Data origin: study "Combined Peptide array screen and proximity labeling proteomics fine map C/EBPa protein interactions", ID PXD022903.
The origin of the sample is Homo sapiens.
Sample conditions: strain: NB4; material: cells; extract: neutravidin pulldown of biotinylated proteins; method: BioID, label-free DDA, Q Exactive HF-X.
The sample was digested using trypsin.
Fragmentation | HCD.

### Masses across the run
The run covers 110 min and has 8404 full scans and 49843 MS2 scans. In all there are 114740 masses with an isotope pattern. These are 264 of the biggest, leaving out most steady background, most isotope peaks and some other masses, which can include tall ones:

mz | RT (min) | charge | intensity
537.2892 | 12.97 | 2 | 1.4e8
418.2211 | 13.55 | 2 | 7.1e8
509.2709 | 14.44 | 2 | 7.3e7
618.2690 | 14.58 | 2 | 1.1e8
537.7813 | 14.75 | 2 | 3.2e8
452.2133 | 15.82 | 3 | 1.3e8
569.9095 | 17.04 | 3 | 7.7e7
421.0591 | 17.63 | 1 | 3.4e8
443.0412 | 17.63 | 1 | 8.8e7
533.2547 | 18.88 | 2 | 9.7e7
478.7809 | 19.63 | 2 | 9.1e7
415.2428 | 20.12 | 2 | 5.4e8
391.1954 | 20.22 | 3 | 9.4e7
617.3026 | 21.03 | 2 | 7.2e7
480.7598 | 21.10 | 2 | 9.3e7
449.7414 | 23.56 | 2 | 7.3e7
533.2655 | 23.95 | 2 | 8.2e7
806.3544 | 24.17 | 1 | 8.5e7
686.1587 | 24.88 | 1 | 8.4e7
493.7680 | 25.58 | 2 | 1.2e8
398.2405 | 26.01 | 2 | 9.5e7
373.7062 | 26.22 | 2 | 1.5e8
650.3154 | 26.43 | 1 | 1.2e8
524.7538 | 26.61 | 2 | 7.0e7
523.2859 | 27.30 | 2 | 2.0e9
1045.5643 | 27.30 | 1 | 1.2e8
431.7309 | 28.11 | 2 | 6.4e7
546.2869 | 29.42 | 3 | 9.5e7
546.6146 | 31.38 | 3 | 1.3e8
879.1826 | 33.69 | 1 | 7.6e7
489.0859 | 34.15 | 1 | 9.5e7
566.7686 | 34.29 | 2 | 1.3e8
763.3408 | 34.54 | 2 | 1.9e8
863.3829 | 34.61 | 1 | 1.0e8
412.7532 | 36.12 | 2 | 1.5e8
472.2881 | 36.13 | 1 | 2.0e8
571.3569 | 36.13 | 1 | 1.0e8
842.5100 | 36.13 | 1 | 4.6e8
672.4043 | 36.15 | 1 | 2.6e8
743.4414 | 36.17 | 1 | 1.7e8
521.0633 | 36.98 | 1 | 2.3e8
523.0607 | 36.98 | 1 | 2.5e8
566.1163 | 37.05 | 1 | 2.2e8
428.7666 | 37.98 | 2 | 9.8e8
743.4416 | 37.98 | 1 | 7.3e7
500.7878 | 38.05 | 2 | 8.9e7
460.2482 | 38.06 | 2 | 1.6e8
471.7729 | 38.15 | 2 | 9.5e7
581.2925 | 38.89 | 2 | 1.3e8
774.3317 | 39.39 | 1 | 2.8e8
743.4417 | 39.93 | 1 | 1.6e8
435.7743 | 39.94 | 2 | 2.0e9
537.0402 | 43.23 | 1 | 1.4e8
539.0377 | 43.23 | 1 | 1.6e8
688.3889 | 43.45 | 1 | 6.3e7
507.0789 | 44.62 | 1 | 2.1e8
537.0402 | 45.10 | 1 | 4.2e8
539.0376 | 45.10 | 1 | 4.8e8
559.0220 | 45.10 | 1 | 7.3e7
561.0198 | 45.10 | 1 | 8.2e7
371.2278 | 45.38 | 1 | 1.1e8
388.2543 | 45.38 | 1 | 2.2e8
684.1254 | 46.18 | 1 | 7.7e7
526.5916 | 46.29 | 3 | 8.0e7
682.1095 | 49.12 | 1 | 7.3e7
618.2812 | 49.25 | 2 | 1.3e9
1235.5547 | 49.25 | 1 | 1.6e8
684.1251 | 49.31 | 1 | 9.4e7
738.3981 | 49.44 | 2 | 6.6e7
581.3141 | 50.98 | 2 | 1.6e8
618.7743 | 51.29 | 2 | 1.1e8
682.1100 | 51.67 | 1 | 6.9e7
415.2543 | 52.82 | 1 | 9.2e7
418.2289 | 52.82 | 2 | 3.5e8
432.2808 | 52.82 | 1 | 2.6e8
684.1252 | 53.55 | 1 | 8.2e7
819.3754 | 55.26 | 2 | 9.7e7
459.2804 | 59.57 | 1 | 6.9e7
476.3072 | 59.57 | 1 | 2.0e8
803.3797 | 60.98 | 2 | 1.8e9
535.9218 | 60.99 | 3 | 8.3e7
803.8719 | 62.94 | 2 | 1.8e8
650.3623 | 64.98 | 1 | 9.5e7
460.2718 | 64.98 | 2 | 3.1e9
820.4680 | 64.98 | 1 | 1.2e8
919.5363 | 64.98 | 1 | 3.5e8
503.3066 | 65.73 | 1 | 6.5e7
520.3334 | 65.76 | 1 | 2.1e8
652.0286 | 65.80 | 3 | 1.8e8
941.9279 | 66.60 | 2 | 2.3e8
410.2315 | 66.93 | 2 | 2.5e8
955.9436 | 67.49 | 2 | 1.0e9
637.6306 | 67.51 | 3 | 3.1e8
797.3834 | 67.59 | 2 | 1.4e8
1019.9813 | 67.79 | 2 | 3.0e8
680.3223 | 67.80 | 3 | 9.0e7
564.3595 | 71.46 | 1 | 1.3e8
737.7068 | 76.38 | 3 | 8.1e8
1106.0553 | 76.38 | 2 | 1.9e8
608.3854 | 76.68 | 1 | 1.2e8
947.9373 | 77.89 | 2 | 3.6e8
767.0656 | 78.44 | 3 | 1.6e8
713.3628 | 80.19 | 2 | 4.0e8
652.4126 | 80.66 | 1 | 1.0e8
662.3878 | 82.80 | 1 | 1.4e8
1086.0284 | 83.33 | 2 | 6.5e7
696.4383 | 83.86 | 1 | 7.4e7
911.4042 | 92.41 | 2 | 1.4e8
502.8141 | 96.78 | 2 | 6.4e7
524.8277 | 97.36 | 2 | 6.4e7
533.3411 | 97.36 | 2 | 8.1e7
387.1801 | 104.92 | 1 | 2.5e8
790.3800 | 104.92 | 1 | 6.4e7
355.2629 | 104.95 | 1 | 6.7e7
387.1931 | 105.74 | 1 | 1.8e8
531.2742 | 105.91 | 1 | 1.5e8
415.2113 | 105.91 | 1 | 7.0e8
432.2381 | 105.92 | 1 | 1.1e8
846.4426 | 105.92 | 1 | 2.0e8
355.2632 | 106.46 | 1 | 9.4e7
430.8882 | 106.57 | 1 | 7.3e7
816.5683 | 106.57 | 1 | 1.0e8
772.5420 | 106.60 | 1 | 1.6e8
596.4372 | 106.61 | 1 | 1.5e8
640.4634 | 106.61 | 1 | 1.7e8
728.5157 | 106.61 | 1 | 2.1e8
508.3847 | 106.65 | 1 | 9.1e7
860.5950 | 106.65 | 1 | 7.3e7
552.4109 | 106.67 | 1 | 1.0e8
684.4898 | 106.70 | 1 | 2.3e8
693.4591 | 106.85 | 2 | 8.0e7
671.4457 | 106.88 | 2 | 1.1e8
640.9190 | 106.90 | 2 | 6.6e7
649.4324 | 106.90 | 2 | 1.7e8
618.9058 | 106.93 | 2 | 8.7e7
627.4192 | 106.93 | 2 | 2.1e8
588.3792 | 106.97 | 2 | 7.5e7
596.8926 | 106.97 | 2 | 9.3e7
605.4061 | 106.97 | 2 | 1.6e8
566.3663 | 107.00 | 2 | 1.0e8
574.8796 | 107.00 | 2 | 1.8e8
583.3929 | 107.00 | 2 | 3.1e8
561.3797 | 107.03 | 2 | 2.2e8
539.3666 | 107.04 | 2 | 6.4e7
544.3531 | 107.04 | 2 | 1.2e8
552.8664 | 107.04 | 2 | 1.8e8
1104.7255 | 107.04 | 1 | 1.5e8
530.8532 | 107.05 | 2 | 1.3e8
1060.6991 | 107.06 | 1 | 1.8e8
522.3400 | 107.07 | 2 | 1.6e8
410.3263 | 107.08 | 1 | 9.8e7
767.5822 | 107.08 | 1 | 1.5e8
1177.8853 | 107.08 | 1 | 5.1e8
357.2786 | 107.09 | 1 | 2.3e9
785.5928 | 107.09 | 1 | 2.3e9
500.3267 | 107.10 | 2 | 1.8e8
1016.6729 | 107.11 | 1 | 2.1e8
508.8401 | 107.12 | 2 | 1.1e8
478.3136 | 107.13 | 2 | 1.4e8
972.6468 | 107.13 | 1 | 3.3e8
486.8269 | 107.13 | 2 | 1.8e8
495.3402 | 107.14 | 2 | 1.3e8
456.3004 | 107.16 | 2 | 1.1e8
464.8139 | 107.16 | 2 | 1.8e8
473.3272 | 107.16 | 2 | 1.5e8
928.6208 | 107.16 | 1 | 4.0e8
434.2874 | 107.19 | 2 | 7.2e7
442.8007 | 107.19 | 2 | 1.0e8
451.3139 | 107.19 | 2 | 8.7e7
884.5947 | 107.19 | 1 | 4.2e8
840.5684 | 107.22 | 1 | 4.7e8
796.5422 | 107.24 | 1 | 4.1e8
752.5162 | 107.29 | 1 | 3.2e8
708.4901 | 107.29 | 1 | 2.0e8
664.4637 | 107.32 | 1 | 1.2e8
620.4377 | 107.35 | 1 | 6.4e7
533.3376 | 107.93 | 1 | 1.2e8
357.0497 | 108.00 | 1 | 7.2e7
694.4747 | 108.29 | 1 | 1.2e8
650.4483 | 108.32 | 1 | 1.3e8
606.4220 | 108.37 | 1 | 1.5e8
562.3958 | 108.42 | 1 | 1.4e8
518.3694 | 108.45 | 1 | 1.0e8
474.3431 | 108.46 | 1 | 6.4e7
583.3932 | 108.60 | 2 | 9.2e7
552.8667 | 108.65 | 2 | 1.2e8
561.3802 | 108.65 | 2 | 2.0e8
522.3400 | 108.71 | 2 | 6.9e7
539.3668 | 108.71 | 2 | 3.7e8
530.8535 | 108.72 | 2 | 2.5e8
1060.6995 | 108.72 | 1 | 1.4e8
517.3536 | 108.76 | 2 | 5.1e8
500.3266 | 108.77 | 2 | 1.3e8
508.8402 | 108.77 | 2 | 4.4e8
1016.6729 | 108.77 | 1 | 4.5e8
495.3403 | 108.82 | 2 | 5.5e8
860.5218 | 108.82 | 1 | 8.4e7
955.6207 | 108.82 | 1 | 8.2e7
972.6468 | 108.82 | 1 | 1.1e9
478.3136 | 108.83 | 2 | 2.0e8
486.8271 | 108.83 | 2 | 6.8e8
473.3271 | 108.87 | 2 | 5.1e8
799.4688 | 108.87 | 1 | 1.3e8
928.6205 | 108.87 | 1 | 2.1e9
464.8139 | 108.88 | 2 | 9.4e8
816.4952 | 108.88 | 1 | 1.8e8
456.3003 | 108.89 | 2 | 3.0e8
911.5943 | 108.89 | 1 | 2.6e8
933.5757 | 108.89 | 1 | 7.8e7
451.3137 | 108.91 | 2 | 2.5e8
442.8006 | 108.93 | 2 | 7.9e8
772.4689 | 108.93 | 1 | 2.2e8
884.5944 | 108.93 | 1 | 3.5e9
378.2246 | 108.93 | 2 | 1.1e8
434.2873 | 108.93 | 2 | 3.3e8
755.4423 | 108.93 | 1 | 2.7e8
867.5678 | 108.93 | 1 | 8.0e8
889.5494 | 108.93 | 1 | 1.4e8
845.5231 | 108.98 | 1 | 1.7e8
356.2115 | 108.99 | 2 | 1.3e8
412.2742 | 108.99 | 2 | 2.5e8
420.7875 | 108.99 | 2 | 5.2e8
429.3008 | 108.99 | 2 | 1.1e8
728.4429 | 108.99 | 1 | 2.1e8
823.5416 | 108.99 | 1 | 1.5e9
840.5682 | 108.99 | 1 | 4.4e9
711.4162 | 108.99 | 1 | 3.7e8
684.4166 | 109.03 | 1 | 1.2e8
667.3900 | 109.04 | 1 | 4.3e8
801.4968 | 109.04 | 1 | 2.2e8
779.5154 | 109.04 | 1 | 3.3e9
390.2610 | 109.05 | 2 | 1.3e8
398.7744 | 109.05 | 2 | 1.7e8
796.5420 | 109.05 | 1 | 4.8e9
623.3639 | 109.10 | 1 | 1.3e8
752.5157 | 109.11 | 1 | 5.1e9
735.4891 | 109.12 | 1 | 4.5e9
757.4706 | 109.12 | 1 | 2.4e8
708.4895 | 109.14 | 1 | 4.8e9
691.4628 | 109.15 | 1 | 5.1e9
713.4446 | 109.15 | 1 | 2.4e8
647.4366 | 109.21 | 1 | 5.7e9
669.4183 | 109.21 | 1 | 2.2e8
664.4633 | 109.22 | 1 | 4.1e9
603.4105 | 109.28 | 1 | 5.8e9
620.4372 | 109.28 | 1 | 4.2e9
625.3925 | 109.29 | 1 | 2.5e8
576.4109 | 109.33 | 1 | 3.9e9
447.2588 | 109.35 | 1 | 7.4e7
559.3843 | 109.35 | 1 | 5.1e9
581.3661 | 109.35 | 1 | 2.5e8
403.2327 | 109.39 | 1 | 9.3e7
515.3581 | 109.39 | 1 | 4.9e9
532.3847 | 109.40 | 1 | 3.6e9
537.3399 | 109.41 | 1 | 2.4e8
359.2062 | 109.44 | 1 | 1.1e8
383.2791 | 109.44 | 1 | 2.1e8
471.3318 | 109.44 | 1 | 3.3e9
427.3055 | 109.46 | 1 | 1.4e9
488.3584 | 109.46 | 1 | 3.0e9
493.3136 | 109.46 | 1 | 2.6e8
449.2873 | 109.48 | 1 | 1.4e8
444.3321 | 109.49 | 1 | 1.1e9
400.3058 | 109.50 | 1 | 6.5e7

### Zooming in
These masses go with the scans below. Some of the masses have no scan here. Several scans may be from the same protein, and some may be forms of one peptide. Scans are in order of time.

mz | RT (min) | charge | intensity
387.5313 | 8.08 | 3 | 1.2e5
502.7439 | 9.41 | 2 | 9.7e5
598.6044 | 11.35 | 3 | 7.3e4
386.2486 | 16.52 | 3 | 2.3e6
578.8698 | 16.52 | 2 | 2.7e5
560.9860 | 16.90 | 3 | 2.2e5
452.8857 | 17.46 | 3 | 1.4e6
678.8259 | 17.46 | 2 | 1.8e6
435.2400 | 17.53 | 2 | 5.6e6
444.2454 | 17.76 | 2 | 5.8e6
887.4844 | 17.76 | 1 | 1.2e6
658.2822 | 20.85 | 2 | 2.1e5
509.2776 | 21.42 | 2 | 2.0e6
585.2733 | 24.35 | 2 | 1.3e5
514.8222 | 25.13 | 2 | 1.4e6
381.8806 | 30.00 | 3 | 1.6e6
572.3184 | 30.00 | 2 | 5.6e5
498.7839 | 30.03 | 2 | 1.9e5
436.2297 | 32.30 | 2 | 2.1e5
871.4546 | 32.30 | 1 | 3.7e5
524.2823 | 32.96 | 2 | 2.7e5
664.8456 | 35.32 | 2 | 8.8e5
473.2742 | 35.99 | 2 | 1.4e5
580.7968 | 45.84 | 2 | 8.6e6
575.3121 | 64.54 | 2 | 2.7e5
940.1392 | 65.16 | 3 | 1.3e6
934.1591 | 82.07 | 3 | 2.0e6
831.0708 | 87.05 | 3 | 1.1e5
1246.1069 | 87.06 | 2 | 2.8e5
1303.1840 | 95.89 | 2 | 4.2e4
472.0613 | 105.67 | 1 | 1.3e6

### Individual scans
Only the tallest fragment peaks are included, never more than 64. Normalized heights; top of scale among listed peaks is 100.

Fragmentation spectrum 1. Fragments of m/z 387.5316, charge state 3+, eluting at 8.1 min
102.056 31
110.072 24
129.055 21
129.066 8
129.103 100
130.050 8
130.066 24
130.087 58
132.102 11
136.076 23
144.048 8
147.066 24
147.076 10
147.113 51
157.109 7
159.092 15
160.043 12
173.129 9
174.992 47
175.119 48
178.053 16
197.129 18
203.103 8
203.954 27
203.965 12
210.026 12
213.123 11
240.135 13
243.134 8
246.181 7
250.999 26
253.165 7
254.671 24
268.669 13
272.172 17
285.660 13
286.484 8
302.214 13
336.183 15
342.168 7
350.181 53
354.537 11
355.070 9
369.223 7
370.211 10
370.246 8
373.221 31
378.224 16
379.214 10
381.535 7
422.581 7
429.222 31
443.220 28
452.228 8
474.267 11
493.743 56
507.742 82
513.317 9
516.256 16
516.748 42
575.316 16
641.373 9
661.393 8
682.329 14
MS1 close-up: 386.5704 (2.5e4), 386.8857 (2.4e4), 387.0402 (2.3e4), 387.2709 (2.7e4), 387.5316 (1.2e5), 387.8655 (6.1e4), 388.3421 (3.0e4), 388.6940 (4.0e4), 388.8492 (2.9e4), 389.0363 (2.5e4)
Matches:
1. RRQEEWEK [fairly confident, 95%]
Source protein: PSME3-interacting protein (PSME3IP1, Q9GZU8)
Interpreted peaks: y1 147.113 | b2²⁺ 157.109 | b4²⁺ 285.660 | b5²⁺ 350.181 | b6²⁺ 443.220 | b7²⁺ 507.742 | y1-H2O 129.103 | y1-NH3 130.087 | y7-H2O²⁺ 493.743 | b5-NH3 682.329 | E immonium 102.056 | W immonium 159.092

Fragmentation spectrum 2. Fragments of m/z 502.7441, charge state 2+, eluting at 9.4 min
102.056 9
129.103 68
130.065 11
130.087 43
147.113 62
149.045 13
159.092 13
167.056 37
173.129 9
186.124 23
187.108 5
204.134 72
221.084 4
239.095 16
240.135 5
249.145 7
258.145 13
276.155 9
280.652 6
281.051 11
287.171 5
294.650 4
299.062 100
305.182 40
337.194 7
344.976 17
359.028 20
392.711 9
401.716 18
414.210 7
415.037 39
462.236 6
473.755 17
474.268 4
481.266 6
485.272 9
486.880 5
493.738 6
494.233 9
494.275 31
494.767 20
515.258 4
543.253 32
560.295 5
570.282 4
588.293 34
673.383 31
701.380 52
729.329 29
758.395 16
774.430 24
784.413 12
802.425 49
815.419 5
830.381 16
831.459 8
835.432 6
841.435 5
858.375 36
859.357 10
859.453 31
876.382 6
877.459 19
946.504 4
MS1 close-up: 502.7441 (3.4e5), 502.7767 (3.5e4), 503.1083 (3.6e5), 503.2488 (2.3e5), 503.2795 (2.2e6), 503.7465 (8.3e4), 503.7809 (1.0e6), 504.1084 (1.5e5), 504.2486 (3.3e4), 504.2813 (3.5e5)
Matches:
1. RQEEWEK [confident, 98%]
Source protein: PSME3-interacting protein (PSME3IP1, Q9GZU8)
Interpreted peaks: y1 147.113 | y2 276.155 | y3 462.236 | b3 414.210 | b4 543.253 | b5 729.329 | b6 858.375 | y1-H2O 129.103 | y1-NH3 130.087 | y2-H2O 258.145 | a4 515.258 | a6 830.381 | precursor-H2O²⁺ 493.738 | precursor-NH3²⁺ 494.233 | E immonium 102.056 | W immonium 159.092

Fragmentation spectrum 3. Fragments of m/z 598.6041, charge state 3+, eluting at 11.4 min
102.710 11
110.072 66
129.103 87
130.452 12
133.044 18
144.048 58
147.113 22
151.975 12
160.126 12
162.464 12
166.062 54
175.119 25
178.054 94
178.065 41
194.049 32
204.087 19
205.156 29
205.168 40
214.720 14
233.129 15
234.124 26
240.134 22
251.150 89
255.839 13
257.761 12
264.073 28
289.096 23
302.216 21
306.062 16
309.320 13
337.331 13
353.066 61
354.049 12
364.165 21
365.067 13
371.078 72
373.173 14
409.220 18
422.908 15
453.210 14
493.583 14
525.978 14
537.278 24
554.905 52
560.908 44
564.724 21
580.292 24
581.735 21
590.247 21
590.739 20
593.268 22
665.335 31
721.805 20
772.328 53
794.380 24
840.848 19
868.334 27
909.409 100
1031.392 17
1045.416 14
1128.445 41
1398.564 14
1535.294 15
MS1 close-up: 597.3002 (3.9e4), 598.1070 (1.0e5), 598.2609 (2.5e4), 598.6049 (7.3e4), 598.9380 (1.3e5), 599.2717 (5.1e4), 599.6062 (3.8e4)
Matches: no peptide assigned

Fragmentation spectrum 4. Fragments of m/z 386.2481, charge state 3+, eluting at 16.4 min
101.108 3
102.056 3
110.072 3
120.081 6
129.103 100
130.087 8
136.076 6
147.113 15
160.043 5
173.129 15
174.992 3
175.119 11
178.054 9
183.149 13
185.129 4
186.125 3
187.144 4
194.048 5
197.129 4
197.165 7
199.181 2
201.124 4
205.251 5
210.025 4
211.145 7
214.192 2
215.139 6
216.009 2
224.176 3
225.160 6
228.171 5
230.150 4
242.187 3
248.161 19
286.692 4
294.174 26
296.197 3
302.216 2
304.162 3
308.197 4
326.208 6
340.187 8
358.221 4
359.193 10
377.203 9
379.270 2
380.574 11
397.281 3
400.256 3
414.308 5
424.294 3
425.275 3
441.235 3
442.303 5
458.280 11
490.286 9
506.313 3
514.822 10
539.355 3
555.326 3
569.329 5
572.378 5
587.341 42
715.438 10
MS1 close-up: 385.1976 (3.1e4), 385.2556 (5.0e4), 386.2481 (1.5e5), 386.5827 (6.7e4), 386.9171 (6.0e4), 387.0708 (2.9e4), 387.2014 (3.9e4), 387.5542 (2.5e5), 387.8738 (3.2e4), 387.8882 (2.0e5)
Matches:
1. KLTVKPIETK [confident, 99%]
Source protein: PSME3-interacting protein (PSME3IP1, Q9GZU8)
Interpreted peaks: y1 147.113 | y2 248.161 | y3 377.203 | y4 490.286 | y5 587.341 | y5²⁺ 294.174 | y6 715.438 | y6²⁺ 358.221 | y8²⁺ 458.280 | y9²⁺ 514.822 | b2 242.187 | b4 442.303 | y1-H2O 129.103 | y1-NH3 130.087 | y2-H2O 230.150 | y3-H2O 359.193 | y5-H2O 569.329 | y9-NH3²⁺ 506.313 | b2-H2O 224.176 | b2-NH3 225.160 | b3-NH3 326.208 | b4-H2O 424.294 | b4-NH3 425.275 | a1 101.108 | a2 214.192 | a4 414.308 | precursor-NH3³⁺ 380.574 | int(TV-CO) 173.129 | int(PI-CO) 183.149 | int(LT-CO) 187.144 | int(LT-H2O) 197.129 | int(TV) 201.124 | int(PI) 211.145 | int(LT) 215.139 | int(VK) 228.171 | int(PIE) 340.187 | int(PIET) 441.235 | E immonium 102.056

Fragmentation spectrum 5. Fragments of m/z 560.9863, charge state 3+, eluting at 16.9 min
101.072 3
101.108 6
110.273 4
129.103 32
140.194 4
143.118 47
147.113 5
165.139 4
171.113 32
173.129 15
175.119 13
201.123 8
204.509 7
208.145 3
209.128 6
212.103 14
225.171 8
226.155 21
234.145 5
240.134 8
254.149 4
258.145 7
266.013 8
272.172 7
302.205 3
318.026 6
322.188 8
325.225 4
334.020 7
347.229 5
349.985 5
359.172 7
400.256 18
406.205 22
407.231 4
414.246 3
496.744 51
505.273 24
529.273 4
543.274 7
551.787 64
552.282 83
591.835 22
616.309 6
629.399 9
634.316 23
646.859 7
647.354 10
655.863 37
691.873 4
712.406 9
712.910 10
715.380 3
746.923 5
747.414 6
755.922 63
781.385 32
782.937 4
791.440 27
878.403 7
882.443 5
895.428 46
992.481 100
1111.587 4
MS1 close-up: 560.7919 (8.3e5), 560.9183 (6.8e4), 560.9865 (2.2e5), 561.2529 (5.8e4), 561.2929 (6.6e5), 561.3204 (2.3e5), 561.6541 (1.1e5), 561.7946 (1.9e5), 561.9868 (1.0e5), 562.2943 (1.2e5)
Matches:
1. VASIQGRPQDTKPGVK [confident, 99%]
Source protein: RNA-binding protein 33 (RBM33, Q96EV2)
Interpreted peaks: y1 147.113 | y4 400.256 | y6 629.399 | y11²⁺ 591.835 | y12²⁺ 655.863 | y14²⁺ 755.922 | y15²⁺ 791.440 | b2 171.113 | b3 258.145 | b7 712.406 | y1-H2O 129.103 | y12-H2O²⁺ 646.859 | y12-NH3²⁺ 647.354 | y14-H2O²⁺ 746.923 | y14-NH3²⁺ 747.414 | b3-H2O 240.134 | a2 143.118 | int(PGV) 254.149 | Q immonium 101.072 | K immonium 101.108
Likely interfering peptide: KPNFEVGSSR [z=2] - y1 175.119 | b2 226.155 | y4 406.205 | y5 505.273 | b5 616.309 | y6 634.316 | b6 715.380 | y7 781.385 | y8 895.428 | y9 992.481

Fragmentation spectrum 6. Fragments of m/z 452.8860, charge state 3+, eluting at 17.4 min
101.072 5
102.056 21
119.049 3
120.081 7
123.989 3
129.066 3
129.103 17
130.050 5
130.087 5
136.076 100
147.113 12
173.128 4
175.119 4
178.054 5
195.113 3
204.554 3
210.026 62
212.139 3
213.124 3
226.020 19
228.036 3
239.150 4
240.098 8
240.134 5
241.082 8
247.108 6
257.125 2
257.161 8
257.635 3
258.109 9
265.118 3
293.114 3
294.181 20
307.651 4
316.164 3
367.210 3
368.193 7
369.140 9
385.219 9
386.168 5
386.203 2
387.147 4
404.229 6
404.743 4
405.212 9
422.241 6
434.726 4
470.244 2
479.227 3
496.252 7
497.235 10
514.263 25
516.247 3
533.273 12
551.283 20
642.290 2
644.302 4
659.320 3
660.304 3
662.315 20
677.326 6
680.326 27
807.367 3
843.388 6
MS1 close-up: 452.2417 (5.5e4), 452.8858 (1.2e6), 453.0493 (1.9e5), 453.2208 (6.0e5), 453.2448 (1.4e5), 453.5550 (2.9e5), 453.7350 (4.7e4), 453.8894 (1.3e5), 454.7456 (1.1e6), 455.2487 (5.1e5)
Matches:
1. KQQEYEEQFK [confident, 99%]
Source protein: PSME3-interacting protein (PSME3IP1, Q9GZU8)
Interpreted peaks: y1 147.113 | y2 294.181 | y3 422.241 | y4 551.283 | y5 680.326 | y6 843.388 | b2 257.161 | b3 385.219 | b4 514.263 | b4²⁺ 257.635 | b5 677.326 | y1-H2O 129.103 | y1-NH3 130.087 | y3-H2O 404.229 | y3-NH3 405.212 | y4-H2O 533.273 | y5-H2O 662.315 | b2-H2O 239.150 | b2-NH3 240.134 | b3-H2O 367.210 | b3-NH3 368.193 | b4-H2O 496.252 | b4-NH3 497.235 | b5-H2O 659.320 | b5-NH3 660.304 | int(QE-H2O) 240.098 | int(QQ) 257.125 | int(QE) 258.109 | int(EY-CO) 265.118 | int(EY) 293.114 | int(QQE) 386.168 | Q immonium 101.072 | E immonium 102.056 | F immonium 120.081 | Y immonium 136.076

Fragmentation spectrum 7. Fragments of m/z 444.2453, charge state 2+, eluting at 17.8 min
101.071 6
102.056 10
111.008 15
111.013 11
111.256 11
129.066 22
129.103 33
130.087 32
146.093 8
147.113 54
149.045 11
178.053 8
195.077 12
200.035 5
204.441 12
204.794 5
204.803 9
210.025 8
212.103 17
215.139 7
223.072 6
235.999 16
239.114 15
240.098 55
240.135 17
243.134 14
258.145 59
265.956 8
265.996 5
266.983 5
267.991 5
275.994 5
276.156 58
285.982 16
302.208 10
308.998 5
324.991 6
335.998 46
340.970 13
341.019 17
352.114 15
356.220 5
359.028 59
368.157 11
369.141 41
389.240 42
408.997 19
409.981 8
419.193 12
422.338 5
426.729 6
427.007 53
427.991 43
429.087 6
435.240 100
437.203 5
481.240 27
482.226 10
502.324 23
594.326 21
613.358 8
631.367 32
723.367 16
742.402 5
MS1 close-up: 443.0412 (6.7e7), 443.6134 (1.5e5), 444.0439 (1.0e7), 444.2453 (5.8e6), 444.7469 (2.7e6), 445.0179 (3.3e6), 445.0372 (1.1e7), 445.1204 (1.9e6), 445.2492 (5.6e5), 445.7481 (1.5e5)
Matches:
1. QQELIEK [fairly confident, 85%]
2. QQELLEK [doubtful, 15%]
Source protein: PSME3-interacting protein (PSME3IP1, Q9GZU8) (or a close relative)
Interpreted peaks (first sequence): y1 147.113 | y2 276.156 | y3 389.240 | y4 502.324 | y5 631.367 | y1-H2O 129.103 | y1-NH3 130.087 | y2-H2O 258.145 | y5-H2O 613.358 | y6-NH3 742.402 | b2-H2O 239.114 | b2-NH3 240.098 | b3-H2O 368.157 | b3-NH3 369.141 | b4-H2O 481.240 | b4-NH3 482.226 | b5-H2O 594.326 | b6-H2O 723.367 | a1 101.071 | precursor-H2O²⁺ 435.240 | int(EL-CO) 215.139 | int(EL) 243.134 | int(ELI) 356.220 | E immonium 102.056

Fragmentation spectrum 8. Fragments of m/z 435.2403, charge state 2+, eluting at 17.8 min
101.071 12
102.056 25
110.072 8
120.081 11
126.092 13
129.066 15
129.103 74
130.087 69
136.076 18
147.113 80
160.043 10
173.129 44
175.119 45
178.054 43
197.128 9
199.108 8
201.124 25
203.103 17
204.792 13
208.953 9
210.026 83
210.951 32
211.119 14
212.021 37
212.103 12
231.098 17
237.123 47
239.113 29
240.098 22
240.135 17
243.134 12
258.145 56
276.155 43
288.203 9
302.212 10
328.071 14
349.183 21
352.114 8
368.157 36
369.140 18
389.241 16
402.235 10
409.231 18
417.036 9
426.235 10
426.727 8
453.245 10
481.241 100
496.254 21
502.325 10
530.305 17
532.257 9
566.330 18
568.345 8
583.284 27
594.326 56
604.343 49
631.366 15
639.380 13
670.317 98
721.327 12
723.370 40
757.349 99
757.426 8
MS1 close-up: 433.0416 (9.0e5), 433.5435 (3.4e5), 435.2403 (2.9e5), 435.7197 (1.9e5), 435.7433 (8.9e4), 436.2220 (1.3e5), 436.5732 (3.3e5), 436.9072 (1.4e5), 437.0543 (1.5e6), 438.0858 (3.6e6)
Matches:
1. TIHELEK [tentative, 40%]
2. QQE[-18.0106]LIEK [doubtful, 10%]
Interpreted peaks (first sequence): y1 147.113 | y2 276.155 | y3 389.241 | b4 481.241 | b5 594.326 | b6 723.370 | y1-H2O 129.103 | y1-NH3 130.087 | y2-H2O 258.145 | b2-H2O 197.128 | a4 453.245 | a5 566.330 | precursor-H2O²⁺ 426.235 | precursor-NH3²⁺ 426.727 | E immonium 102.056 | H immonium 110.072

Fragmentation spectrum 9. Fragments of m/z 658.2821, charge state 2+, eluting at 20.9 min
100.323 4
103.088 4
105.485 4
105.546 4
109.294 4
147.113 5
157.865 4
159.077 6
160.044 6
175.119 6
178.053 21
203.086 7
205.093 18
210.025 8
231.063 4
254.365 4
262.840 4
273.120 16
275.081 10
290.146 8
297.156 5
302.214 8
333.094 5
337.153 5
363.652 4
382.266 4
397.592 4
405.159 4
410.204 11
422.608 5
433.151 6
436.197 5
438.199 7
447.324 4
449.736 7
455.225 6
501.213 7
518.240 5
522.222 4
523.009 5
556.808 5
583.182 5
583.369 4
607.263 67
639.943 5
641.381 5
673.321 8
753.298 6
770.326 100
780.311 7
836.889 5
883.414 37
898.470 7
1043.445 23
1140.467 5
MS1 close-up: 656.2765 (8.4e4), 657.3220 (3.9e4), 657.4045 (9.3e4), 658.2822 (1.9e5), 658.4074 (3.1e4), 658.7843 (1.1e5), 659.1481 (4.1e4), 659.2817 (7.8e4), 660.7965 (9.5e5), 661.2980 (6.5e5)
Matches:
1. TGNC[+57.0215]LYGNTC[+57.0215]R [confident, 99%]
Source protein: Zinc finger CCCH domain-containing protein 13 (ZC3H13, Q5T200)
Interpreted peaks: y1 175.119 | y3 436.197 | y5 607.263 | y6 770.326 | y7 883.414 | y8 1043.445 | y8²⁺ 522.222 | b2 159.077 | b3 273.120 | b4 433.151 | y6-NH3 753.298 | y9-NH3 1140.467 | a4 405.159 | int(NC[+57.0215]) 275.081

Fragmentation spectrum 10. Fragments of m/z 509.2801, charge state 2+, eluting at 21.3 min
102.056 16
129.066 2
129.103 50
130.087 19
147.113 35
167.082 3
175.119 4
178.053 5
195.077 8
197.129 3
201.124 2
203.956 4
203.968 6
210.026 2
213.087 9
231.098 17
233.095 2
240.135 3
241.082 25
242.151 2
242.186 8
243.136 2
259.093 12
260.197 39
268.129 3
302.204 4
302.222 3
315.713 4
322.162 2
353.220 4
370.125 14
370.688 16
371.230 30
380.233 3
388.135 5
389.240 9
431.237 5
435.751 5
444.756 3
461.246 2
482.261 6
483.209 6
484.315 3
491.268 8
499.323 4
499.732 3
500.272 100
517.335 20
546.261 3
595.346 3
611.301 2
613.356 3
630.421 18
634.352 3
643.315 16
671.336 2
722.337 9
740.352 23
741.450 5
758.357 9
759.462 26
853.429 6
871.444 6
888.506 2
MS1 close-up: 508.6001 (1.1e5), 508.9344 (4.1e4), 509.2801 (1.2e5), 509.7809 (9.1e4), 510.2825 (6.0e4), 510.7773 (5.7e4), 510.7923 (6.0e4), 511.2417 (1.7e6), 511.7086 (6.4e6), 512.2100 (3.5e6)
Matches:
1. EEELKELK [confident, 99%]
Source protein: PSME3-interacting protein (PSME3IP1, Q9GZU8) (or a close relative)
Interpreted peaks: y1 147.113 | y2 260.197 | y3 389.240 | y4 517.335 | y5 630.421 | y5²⁺ 315.713 | y6 759.462 | y6²⁺ 380.233 | y7 888.506 | y7²⁺ 444.756 | b2 259.093 | b3 388.135 | b6 758.357 | b7 871.444 | y1-H2O 129.103 | y1-NH3 130.087 | y2-H2O 242.186 | y3-H2O 371.230 | y4-H2O 499.323 | y6-H2O 741.450 | y7-H2O²⁺ 435.751 | b2-H2O 241.082 | b3-H2O 370.125 | b4-H2O 483.209 | b5-H2O 611.301 | b6-H2O 740.352 | b7-H2O 853.429 | a1 102.056 | a2 231.098 | precursor-H2O²⁺ 500.272 | int(EL) 243.136 | int(LKEL) 484.315

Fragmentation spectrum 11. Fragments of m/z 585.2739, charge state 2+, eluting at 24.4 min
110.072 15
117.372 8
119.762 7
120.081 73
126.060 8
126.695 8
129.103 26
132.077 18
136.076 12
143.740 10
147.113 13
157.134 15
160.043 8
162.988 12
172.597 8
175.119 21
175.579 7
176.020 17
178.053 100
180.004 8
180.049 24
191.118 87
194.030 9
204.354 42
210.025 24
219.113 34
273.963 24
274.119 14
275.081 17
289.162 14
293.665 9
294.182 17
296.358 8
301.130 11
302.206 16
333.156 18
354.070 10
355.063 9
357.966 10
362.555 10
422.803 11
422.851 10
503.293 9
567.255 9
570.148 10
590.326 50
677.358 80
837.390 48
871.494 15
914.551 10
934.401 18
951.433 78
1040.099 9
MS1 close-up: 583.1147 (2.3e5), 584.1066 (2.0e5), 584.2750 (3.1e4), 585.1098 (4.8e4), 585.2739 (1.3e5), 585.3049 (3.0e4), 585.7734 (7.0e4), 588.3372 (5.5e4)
Matches:
1. AFNC[+57.0215]SSTLNR [confident, 99%]
Source protein: Zinc finger protein 107 (ZNF107, Q9UII5)
Interpreted peaks: y1 175.119 | y2 289.162 | y4 503.293 | y5 590.326 | y6 677.358 | y7 837.390 | y8 951.433 | b2 219.113 | b3 333.156 | y8-NH3 934.401 | a2 191.118 | int(NC[+57.0215]) 275.081 | F immonium 120.081

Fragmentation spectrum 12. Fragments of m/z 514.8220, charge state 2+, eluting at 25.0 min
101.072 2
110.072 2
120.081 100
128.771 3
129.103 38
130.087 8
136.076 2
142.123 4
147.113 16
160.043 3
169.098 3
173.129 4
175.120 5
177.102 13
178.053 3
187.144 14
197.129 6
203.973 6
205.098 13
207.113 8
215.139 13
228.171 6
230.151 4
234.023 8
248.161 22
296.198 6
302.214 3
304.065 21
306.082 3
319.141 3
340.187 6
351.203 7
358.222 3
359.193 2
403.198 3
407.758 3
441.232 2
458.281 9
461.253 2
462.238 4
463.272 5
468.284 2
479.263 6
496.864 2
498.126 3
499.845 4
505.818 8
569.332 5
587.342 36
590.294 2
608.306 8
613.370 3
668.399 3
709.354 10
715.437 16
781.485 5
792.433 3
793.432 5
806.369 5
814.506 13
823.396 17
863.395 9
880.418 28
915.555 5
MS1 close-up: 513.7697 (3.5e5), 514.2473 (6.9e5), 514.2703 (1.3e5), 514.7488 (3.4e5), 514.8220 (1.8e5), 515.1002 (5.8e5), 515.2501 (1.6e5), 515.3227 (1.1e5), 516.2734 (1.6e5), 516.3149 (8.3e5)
Relative to scan 4, the neutral mass is about 128.09 Da lighter. The peaks in common include that scan's y1, y2, y5, y6, y6²⁺ and y8²⁺.
Matches:
1. LTVKPIETK [confident, 99%]
Source protein: PSME3-interacting protein (PSME3IP1, Q9GZU8)
Interpreted peaks: y1 147.113 | y2 248.161 | y5 587.342 | y6 715.437 | y6²⁺ 358.222 | y7 814.506 | y7²⁺ 407.758 | y8 915.555 | y8²⁺ 458.281 | b2 215.139 | b7 781.485 | y1-H2O 129.103 | y1-NH3 130.087 | y2-H2O 230.151 | y3-H2O 359.193 | y5-H2O 569.332 | b2-H2O 197.129 | b3-H2O 296.198 | a2 187.144 | precursor-H2O²⁺ 505.818 | int(PIE) 340.187 | int(PIET) 441.232 | int(KPIE) 468.284
Likely interfering peptide: FGNTEQGFK [z=2] - b2 205.098 | b3 319.141 | y3 351.203 | y4 479.263 | y5 608.306 | y6 709.354 | y7 823.396 | y8 880.418

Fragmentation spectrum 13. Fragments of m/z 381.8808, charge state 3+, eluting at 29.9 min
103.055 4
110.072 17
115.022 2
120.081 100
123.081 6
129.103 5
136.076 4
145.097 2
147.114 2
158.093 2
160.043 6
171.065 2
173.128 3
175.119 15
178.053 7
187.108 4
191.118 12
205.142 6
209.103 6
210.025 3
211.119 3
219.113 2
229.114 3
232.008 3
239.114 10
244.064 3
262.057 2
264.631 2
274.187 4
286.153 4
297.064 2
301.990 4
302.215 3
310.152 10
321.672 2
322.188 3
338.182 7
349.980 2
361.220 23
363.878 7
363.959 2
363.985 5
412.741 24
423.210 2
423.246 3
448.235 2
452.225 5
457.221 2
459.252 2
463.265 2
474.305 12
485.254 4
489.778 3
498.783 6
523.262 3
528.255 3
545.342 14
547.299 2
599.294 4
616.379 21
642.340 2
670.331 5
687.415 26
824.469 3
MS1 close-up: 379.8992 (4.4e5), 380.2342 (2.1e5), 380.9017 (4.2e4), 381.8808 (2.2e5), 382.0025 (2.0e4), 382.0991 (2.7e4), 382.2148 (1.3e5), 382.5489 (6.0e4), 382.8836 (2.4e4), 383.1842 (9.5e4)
Matches:
1. FATHAAALSVR [confident, 99%]
Source protein: Splicing factor, proline- and glutamine-rich (SFPQ, P23246)
Interpreted peaks: y1 175.119 | y2 274.187 | y3 361.220 | y4 474.305 | y5 545.342 | y6 616.379 | y7 687.415 | y8 824.469 | y8²⁺ 412.741 | y9²⁺ 463.265 | y10²⁺ 498.783 | b2 219.113 | b4 457.221 | b4²⁺ 229.114 | b5 528.255 | b5²⁺ 264.631 | b6 599.294 | b7 670.331 | y1-NH3 158.093 | y10-H2O²⁺ 489.778 | a2 191.118 | a7 642.340 | int(SV) 187.108 | int(HA) 209.103 | int(TH-CO) 211.119 | int(TH) 239.114 | int(ATH) 310.152 | H immonium 110.072 | F immonium 120.081

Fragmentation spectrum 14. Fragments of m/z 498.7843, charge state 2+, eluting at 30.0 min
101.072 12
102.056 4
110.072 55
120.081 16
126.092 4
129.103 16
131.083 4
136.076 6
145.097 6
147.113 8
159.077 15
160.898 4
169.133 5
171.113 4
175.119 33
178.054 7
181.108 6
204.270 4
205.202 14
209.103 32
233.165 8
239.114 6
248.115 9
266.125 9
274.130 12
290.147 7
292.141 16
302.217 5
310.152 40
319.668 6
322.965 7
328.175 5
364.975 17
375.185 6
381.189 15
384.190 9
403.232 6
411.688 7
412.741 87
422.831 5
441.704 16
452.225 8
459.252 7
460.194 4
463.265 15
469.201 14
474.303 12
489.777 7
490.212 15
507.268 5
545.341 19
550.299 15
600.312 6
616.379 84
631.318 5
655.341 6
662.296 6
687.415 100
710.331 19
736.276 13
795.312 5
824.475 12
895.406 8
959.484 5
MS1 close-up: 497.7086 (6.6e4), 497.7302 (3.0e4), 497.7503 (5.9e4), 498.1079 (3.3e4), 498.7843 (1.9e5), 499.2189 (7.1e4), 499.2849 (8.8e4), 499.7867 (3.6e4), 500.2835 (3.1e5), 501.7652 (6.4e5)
Relative to scan 13, this peptide measures about 147.07 Da lighter. Shared peaks include that scan's y1, y4, y5, y6, y7, y8, y8²⁺ and y9²⁺. Shifted by that mass: that scan's b4 to 310.152 (b3 here), b5 to 381.189 (b4 here), b6 to 452.225 (b5 here).
Matches:
1. ATHAAALSVR [confident, 99%]
Source protein: Splicing factor, proline- and glutamine-rich (SFPQ, P23246)
Interpreted peaks: y1 175.119 | y4 474.303 | y5 545.341 | y6 616.379 | y7 687.415 | y8 824.475 | y8²⁺ 412.741 | y9²⁺ 463.265 | b3 310.152 | b4 381.189 | b5 452.225 | b3-H2O 292.141 | a2 145.097 | precursor-H2O²⁺ 489.777 | int(HA-CO) 181.108 | int(HA) 209.103 | int(TH) 239.114 | H immonium 110.072

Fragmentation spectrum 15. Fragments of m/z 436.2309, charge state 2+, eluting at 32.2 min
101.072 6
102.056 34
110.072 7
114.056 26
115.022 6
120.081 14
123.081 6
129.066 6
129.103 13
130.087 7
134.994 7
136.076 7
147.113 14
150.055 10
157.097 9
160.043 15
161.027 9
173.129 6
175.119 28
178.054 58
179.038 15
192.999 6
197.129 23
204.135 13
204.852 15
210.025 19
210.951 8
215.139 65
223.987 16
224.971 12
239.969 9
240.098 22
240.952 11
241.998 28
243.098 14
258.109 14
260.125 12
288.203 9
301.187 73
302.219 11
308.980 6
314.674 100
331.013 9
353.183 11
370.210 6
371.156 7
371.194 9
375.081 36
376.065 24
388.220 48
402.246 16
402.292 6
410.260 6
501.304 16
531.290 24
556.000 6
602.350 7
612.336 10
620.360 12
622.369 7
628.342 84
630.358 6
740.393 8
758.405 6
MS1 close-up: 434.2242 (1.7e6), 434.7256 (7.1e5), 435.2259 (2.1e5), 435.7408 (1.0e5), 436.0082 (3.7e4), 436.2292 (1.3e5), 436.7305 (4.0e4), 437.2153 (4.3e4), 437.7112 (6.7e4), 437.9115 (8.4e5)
Matches:
1. [+42.0106]-AEQLSPGK [confident, 99%]
Source protein: E3 ubiquitin-protein ligase RNF113A (RNF113A, O15541)
Interpreted peaks: y1 147.113 | y2 204.135 | y3 301.187 | y4 388.220 | y5 501.304 | y7 758.405 | b1 114.056 | b2 243.098 | b3 371.156 | y1-H2O 129.103 | y1-NH3 130.087 | y4-H2O 370.210 | y4-NH3 371.194 | y6-NH3 612.336 | y7-H2O 740.393 | Q immonium 101.072 | E immonium 102.056

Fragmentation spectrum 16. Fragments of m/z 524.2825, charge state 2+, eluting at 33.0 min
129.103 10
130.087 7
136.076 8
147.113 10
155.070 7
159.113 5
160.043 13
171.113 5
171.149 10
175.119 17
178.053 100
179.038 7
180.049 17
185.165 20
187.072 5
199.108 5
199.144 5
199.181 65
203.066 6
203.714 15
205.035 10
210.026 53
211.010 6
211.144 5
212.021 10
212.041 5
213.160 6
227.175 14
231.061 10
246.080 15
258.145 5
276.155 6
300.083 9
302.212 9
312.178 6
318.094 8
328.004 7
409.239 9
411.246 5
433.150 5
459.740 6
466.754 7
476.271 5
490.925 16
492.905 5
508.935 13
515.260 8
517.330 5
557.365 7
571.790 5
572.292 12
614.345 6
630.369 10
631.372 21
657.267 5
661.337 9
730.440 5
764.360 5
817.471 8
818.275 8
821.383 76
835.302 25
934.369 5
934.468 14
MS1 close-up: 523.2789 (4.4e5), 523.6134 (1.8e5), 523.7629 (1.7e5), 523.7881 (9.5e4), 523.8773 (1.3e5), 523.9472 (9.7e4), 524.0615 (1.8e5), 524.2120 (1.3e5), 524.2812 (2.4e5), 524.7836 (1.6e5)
Matches:
1. LLGC[+57.0215]QSIEK [fairly confident, 90%]
Source protein: Protein ELYS (AHCTF1, Q8WYP5)
Interpreted peaks: y1 147.113 | y2 276.155 | y4 476.271 | y6 764.360 | y7 821.383 | y8 934.468 | b2 227.175 | b5 572.292 | y1-H2O 129.103 | y1-NH3 130.087 | y2-H2O 258.145 | a2 199.181 | int(GC[+57.0215]QS) 433.150

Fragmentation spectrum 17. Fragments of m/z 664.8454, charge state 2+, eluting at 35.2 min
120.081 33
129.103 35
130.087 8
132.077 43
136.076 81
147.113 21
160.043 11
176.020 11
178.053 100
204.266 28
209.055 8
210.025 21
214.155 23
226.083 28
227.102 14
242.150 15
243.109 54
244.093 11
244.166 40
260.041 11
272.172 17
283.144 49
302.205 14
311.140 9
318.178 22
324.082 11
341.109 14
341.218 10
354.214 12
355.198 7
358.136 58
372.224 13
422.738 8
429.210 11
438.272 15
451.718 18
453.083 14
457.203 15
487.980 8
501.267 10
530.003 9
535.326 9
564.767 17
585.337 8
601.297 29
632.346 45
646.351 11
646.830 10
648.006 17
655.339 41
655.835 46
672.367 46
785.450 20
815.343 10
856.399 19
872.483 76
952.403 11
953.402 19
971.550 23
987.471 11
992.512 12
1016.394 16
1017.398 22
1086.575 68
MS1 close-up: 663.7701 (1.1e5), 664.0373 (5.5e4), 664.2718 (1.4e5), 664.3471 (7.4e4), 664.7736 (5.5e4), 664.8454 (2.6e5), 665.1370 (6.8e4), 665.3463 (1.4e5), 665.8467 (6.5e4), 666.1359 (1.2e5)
Matches:
1. NQDVSISNVQPK [confident, 99%]
Source protein: RNA-binding protein 33 (RBM33, Q96EV2)
Interpreted peaks: y1 147.113 | y2 244.166 | y3 372.224 | y5 585.337 | y6 672.367 | y7 785.450 | y8 872.483 | y9 971.550 | y10 1086.575 | b2 243.109 | b3 358.136 | b4 457.203 | y1-H2O 129.103 | y1-NH3 130.087 | y3-H2O 354.214 | y3-NH3 355.198 | y6-NH3 655.339 | b2-NH3 226.083 | b3-NH3 341.109 | a4 429.210 | precursor-H2O²⁺ 655.835

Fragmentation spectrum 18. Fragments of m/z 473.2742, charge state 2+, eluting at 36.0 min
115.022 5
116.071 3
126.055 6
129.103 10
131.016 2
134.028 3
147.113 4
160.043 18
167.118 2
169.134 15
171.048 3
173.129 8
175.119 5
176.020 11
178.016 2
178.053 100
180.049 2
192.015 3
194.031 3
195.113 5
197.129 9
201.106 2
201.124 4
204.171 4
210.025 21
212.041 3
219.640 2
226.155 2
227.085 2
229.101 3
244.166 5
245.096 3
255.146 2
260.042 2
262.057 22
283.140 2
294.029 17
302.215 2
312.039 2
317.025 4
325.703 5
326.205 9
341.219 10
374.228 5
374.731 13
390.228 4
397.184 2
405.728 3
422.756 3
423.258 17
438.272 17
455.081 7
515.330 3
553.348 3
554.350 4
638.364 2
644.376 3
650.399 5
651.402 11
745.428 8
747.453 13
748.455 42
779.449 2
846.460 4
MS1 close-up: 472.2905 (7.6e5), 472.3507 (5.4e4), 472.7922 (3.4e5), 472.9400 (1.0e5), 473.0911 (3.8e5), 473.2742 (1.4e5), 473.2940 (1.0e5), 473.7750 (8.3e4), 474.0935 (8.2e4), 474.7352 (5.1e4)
Matches:
1. VTTELNIR [leaning, 75%]
Source protein: Zinc finger protein 3 (ZNF3, P17036), if the peptide is right
Interpreted peaks: y1 175.119 | y4 515.330 | y5 644.376 | y6 745.428 | y7 846.460 | b2 201.124 | a2 173.129

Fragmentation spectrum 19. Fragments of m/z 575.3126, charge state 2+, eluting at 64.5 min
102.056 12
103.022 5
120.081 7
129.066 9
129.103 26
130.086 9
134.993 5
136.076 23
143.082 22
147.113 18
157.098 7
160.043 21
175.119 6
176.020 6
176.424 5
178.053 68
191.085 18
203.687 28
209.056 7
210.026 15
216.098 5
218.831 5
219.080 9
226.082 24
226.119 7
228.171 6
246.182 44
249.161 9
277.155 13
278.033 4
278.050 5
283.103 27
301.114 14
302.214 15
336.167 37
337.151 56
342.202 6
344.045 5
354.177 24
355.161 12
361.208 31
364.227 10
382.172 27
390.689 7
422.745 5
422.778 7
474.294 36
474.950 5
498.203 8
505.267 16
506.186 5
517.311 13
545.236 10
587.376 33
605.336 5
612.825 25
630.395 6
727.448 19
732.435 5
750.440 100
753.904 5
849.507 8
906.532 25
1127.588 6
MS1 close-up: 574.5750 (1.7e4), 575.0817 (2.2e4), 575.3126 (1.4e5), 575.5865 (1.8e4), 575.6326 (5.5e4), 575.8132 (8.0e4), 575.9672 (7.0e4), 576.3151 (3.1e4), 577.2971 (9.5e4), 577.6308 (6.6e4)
Matches:
1. ENGVYLIDVK [confident, 99%]
Source protein: Filamin-A (FLNA, P21333)
Interpreted peaks: y1 147.113 | y2 246.182 | y3 361.208 | y4 474.294 | y5 587.376 | y6 750.440 | y7 849.507 | y8 906.532 | b3 301.114 | y1-H2O 129.103 | y1-NH3 130.086 | y2-H2O 228.171 | y6-H2O 732.435 | b2-H2O 226.082 | b3-H2O 283.103 | b4-H2O 382.172 | b5-H2O 545.236 | a1 102.056 | a2 216.098 | int(GV) 157.098 | int(YL-CO) 249.161 | int(YL) 277.155 | int(LID) 342.202 | int(YLID) 505.267 | Y immonium 136.076
Likely interfering peptide: SMPGKPPGMDPIASALR [z=3] - y1 175.119 | b2 219.080 | y5 517.311 | y6 630.395 | y7 727.448 | y11 1127.588

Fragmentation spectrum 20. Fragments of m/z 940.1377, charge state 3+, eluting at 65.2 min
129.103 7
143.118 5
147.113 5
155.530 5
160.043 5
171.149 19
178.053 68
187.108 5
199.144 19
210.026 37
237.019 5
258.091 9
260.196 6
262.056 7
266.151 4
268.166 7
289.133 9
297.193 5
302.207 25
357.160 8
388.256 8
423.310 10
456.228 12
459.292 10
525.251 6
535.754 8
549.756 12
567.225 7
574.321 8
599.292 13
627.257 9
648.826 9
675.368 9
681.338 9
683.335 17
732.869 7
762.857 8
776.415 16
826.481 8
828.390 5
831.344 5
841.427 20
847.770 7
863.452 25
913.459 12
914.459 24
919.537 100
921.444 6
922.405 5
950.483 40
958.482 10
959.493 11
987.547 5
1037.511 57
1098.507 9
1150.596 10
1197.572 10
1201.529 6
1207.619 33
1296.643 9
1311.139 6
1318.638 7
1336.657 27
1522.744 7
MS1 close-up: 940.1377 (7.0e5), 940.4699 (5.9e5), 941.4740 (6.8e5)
Matches:
1. VVEC[+57.0215]KPQPC[+57.0215]VVSVEGLSSSTTDAQLK [confident, 99%]
Source protein: RNA-binding protein 33 (RBM33, Q96EV2)
Interpreted peaks: y1 147.113 | y2 260.196 | y3 388.256 | y4 459.292 | y5 574.321 | y6 675.368 | y7 776.415 | y8 863.452 | y9 950.483 | y10 1037.511 | y11 1150.596 | y12 1207.619 | y13 1336.657 | b2 199.144 | b7 841.427 | b9 1098.507 | b9²⁺ 549.756 | b10 1197.572 | b10²⁺ 599.292 | b11 1296.643 | b11²⁺ 648.826 | y1-H2O 129.103 | y13-H2O 1318.638 | b8-NH3 921.444 | b12-H2O²⁺ 683.335 | b13-H2O²⁺ 732.869 | a2 171.149 | int(VS) 187.108 | int(PC[+57.0215]) 258.091 | int(C[+57.0215]K) 289.133 | int(PC[+57.0215]V) 357.160 | int(PC[+57.0215]VV) 456.228 | int(PQPC[+57.0215]VV) 681.338

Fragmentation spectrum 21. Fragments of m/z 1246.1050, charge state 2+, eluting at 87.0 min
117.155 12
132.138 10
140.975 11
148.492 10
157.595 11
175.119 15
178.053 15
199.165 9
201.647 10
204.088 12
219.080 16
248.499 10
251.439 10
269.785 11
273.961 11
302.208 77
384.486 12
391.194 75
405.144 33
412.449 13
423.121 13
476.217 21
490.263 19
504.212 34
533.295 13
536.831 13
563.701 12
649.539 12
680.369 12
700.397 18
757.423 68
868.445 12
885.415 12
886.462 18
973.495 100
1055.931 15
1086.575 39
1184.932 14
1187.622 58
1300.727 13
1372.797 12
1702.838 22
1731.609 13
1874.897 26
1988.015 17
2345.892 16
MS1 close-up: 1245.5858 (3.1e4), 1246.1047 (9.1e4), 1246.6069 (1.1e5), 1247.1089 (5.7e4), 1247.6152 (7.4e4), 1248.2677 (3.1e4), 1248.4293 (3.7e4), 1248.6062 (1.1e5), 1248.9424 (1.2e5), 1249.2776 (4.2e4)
Matches:
1. SMADVLGDGGNSSLTISEGPIVSER [confident, 99%]
Source protein: Protein ELYS (AHCTF1, Q8WYP5)
Interpreted peaks: y1 175.119 | y3 391.194 | y4 490.263 | y6 700.397 | y7 757.423 | y8 886.462 | y9 973.495 | y10 1086.575 | y11 1187.622 | y12 1300.727 | y17 1702.838 | y19 1874.897 | y20 1988.015 | b2 219.080 | b4 405.144 | b5 504.212 | y8-H2O 868.445 | a5 476.217

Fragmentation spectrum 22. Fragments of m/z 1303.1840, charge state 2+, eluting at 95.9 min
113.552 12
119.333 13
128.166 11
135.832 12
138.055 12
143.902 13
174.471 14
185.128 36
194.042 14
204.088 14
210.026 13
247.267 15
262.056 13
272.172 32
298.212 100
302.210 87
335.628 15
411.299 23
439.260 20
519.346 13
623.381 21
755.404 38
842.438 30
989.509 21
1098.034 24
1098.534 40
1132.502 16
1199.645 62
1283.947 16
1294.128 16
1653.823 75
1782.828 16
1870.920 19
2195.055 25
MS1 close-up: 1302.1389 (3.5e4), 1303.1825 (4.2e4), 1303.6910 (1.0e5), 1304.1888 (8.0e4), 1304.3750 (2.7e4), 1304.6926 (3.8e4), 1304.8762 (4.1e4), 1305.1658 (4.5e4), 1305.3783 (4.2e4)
Matches:
1. AILLPDLSEPNNEPLFSPASEVPR [fairly confident, 90%]
Source protein: Protein ELYS (AHCTF1, Q8WYP5)
Interpreted peaks: y2 272.172 | y7 755.404 | y8 842.438 | y9 989.509 | y11 1199.645 | y15 1653.823 | y20 2195.055 | y20²⁺ 1098.034 | b2 185.128 | b3 298.212 | b4 411.299 | b6 623.381 | y20²⁺ iso1 1098.534

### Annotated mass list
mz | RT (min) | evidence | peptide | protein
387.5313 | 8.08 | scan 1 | RRQEEWEK | PSME3IP1
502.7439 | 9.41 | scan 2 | RQEEWEK | PSME3IP1
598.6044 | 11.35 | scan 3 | not assigned | -
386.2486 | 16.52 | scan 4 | KLTVKPIETK | PSME3IP1
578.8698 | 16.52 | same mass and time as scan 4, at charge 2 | KLTVKPIETK | PSME3IP1
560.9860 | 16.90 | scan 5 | VASIQGRPQDTKPGVK | RBM33
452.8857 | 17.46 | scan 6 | KQQEYEEQFK | PSME3IP1
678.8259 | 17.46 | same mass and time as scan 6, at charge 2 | KQQEYEEQFK | PSME3IP1
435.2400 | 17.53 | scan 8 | TIHELEK (only a guess) | -
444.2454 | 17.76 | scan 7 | QQELIEK | PSME3IP1 (or a close relative)
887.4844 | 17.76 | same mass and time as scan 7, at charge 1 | QQELIEK | PSME3IP1 (or a close relative)
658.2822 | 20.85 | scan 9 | TGNC[+57.0215]LYGNTC[+57.0215]R | ZC3H13
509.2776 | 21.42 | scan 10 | EEELKELK | PSME3IP1 (or a close relative)
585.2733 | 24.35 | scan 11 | AFNC[+57.0215]SSTLNR | ZNF107
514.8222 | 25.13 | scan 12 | LTVKPIETK | PSME3IP1
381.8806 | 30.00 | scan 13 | FATHAAALSVR | SFPQ
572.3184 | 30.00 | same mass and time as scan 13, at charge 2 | FATHAAALSVR | SFPQ
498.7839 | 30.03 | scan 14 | ATHAAALSVR | SFPQ
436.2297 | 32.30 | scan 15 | [+42.0106]-AEQLSPGK | RNF113A
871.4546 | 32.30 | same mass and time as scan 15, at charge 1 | [+42.0106]-AEQLSPGK | RNF113A
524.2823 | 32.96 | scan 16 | LLGC[+57.0215]QSIEK | AHCTF1
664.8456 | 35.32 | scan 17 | NQDVSISNVQPK | RBM33
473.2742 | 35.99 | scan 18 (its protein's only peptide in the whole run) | VTTELNIR (uncertain) | ZNF3, if the peptide is right (rests on one peptide)
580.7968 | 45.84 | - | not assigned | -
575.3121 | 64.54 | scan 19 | ENGVYLIDVK | FLNA
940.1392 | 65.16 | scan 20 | VVEC[+57.0215]KPQPC[+57.0215]VVSVEGLSSSTTDAQLK | RBM33
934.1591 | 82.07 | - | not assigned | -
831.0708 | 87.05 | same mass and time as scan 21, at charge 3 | SMADVLGDGGNSSLTISEGPIVSER | AHCTF1
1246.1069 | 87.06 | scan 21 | SMADVLGDGGNSSLTISEGPIVSER | AHCTF1
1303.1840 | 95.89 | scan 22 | AILLPDLSEPNNEPLFSPASEVPR | AHCTF1
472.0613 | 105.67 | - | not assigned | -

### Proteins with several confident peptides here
- Scans 1, 2, 4, 6, 7, 10 and 12: 7 peptides of PSME3-interacting protein (PSME3IP1, Q9GZU8). These scans cover residues 27-34, 65-74, 96-102, 106-113 and 135-144 of its 254 residues. 2 of the peptides could also come from a close relative.
- Scans 5, 17 and 20: 3 peptides of RNA-binding protein 33 (RBM33, Q96EV2). These scans cover residues 878-889, 949-964 and 1090-1115 of its 1170 residues.
- Scans 13 and 14: 2 peptides of Splicing factor, proline- and glutamine-rich (SFPQ, P23246). These scans cover residues 366-376 of its 707 residues.
- Scans 16, 21 and 22: 3 peptides of Protein ELYS (AHCTF1, Q8WYP5). These scans cover residues 351-359, 1452-1476 and 2104-2127 of its 2266 residues.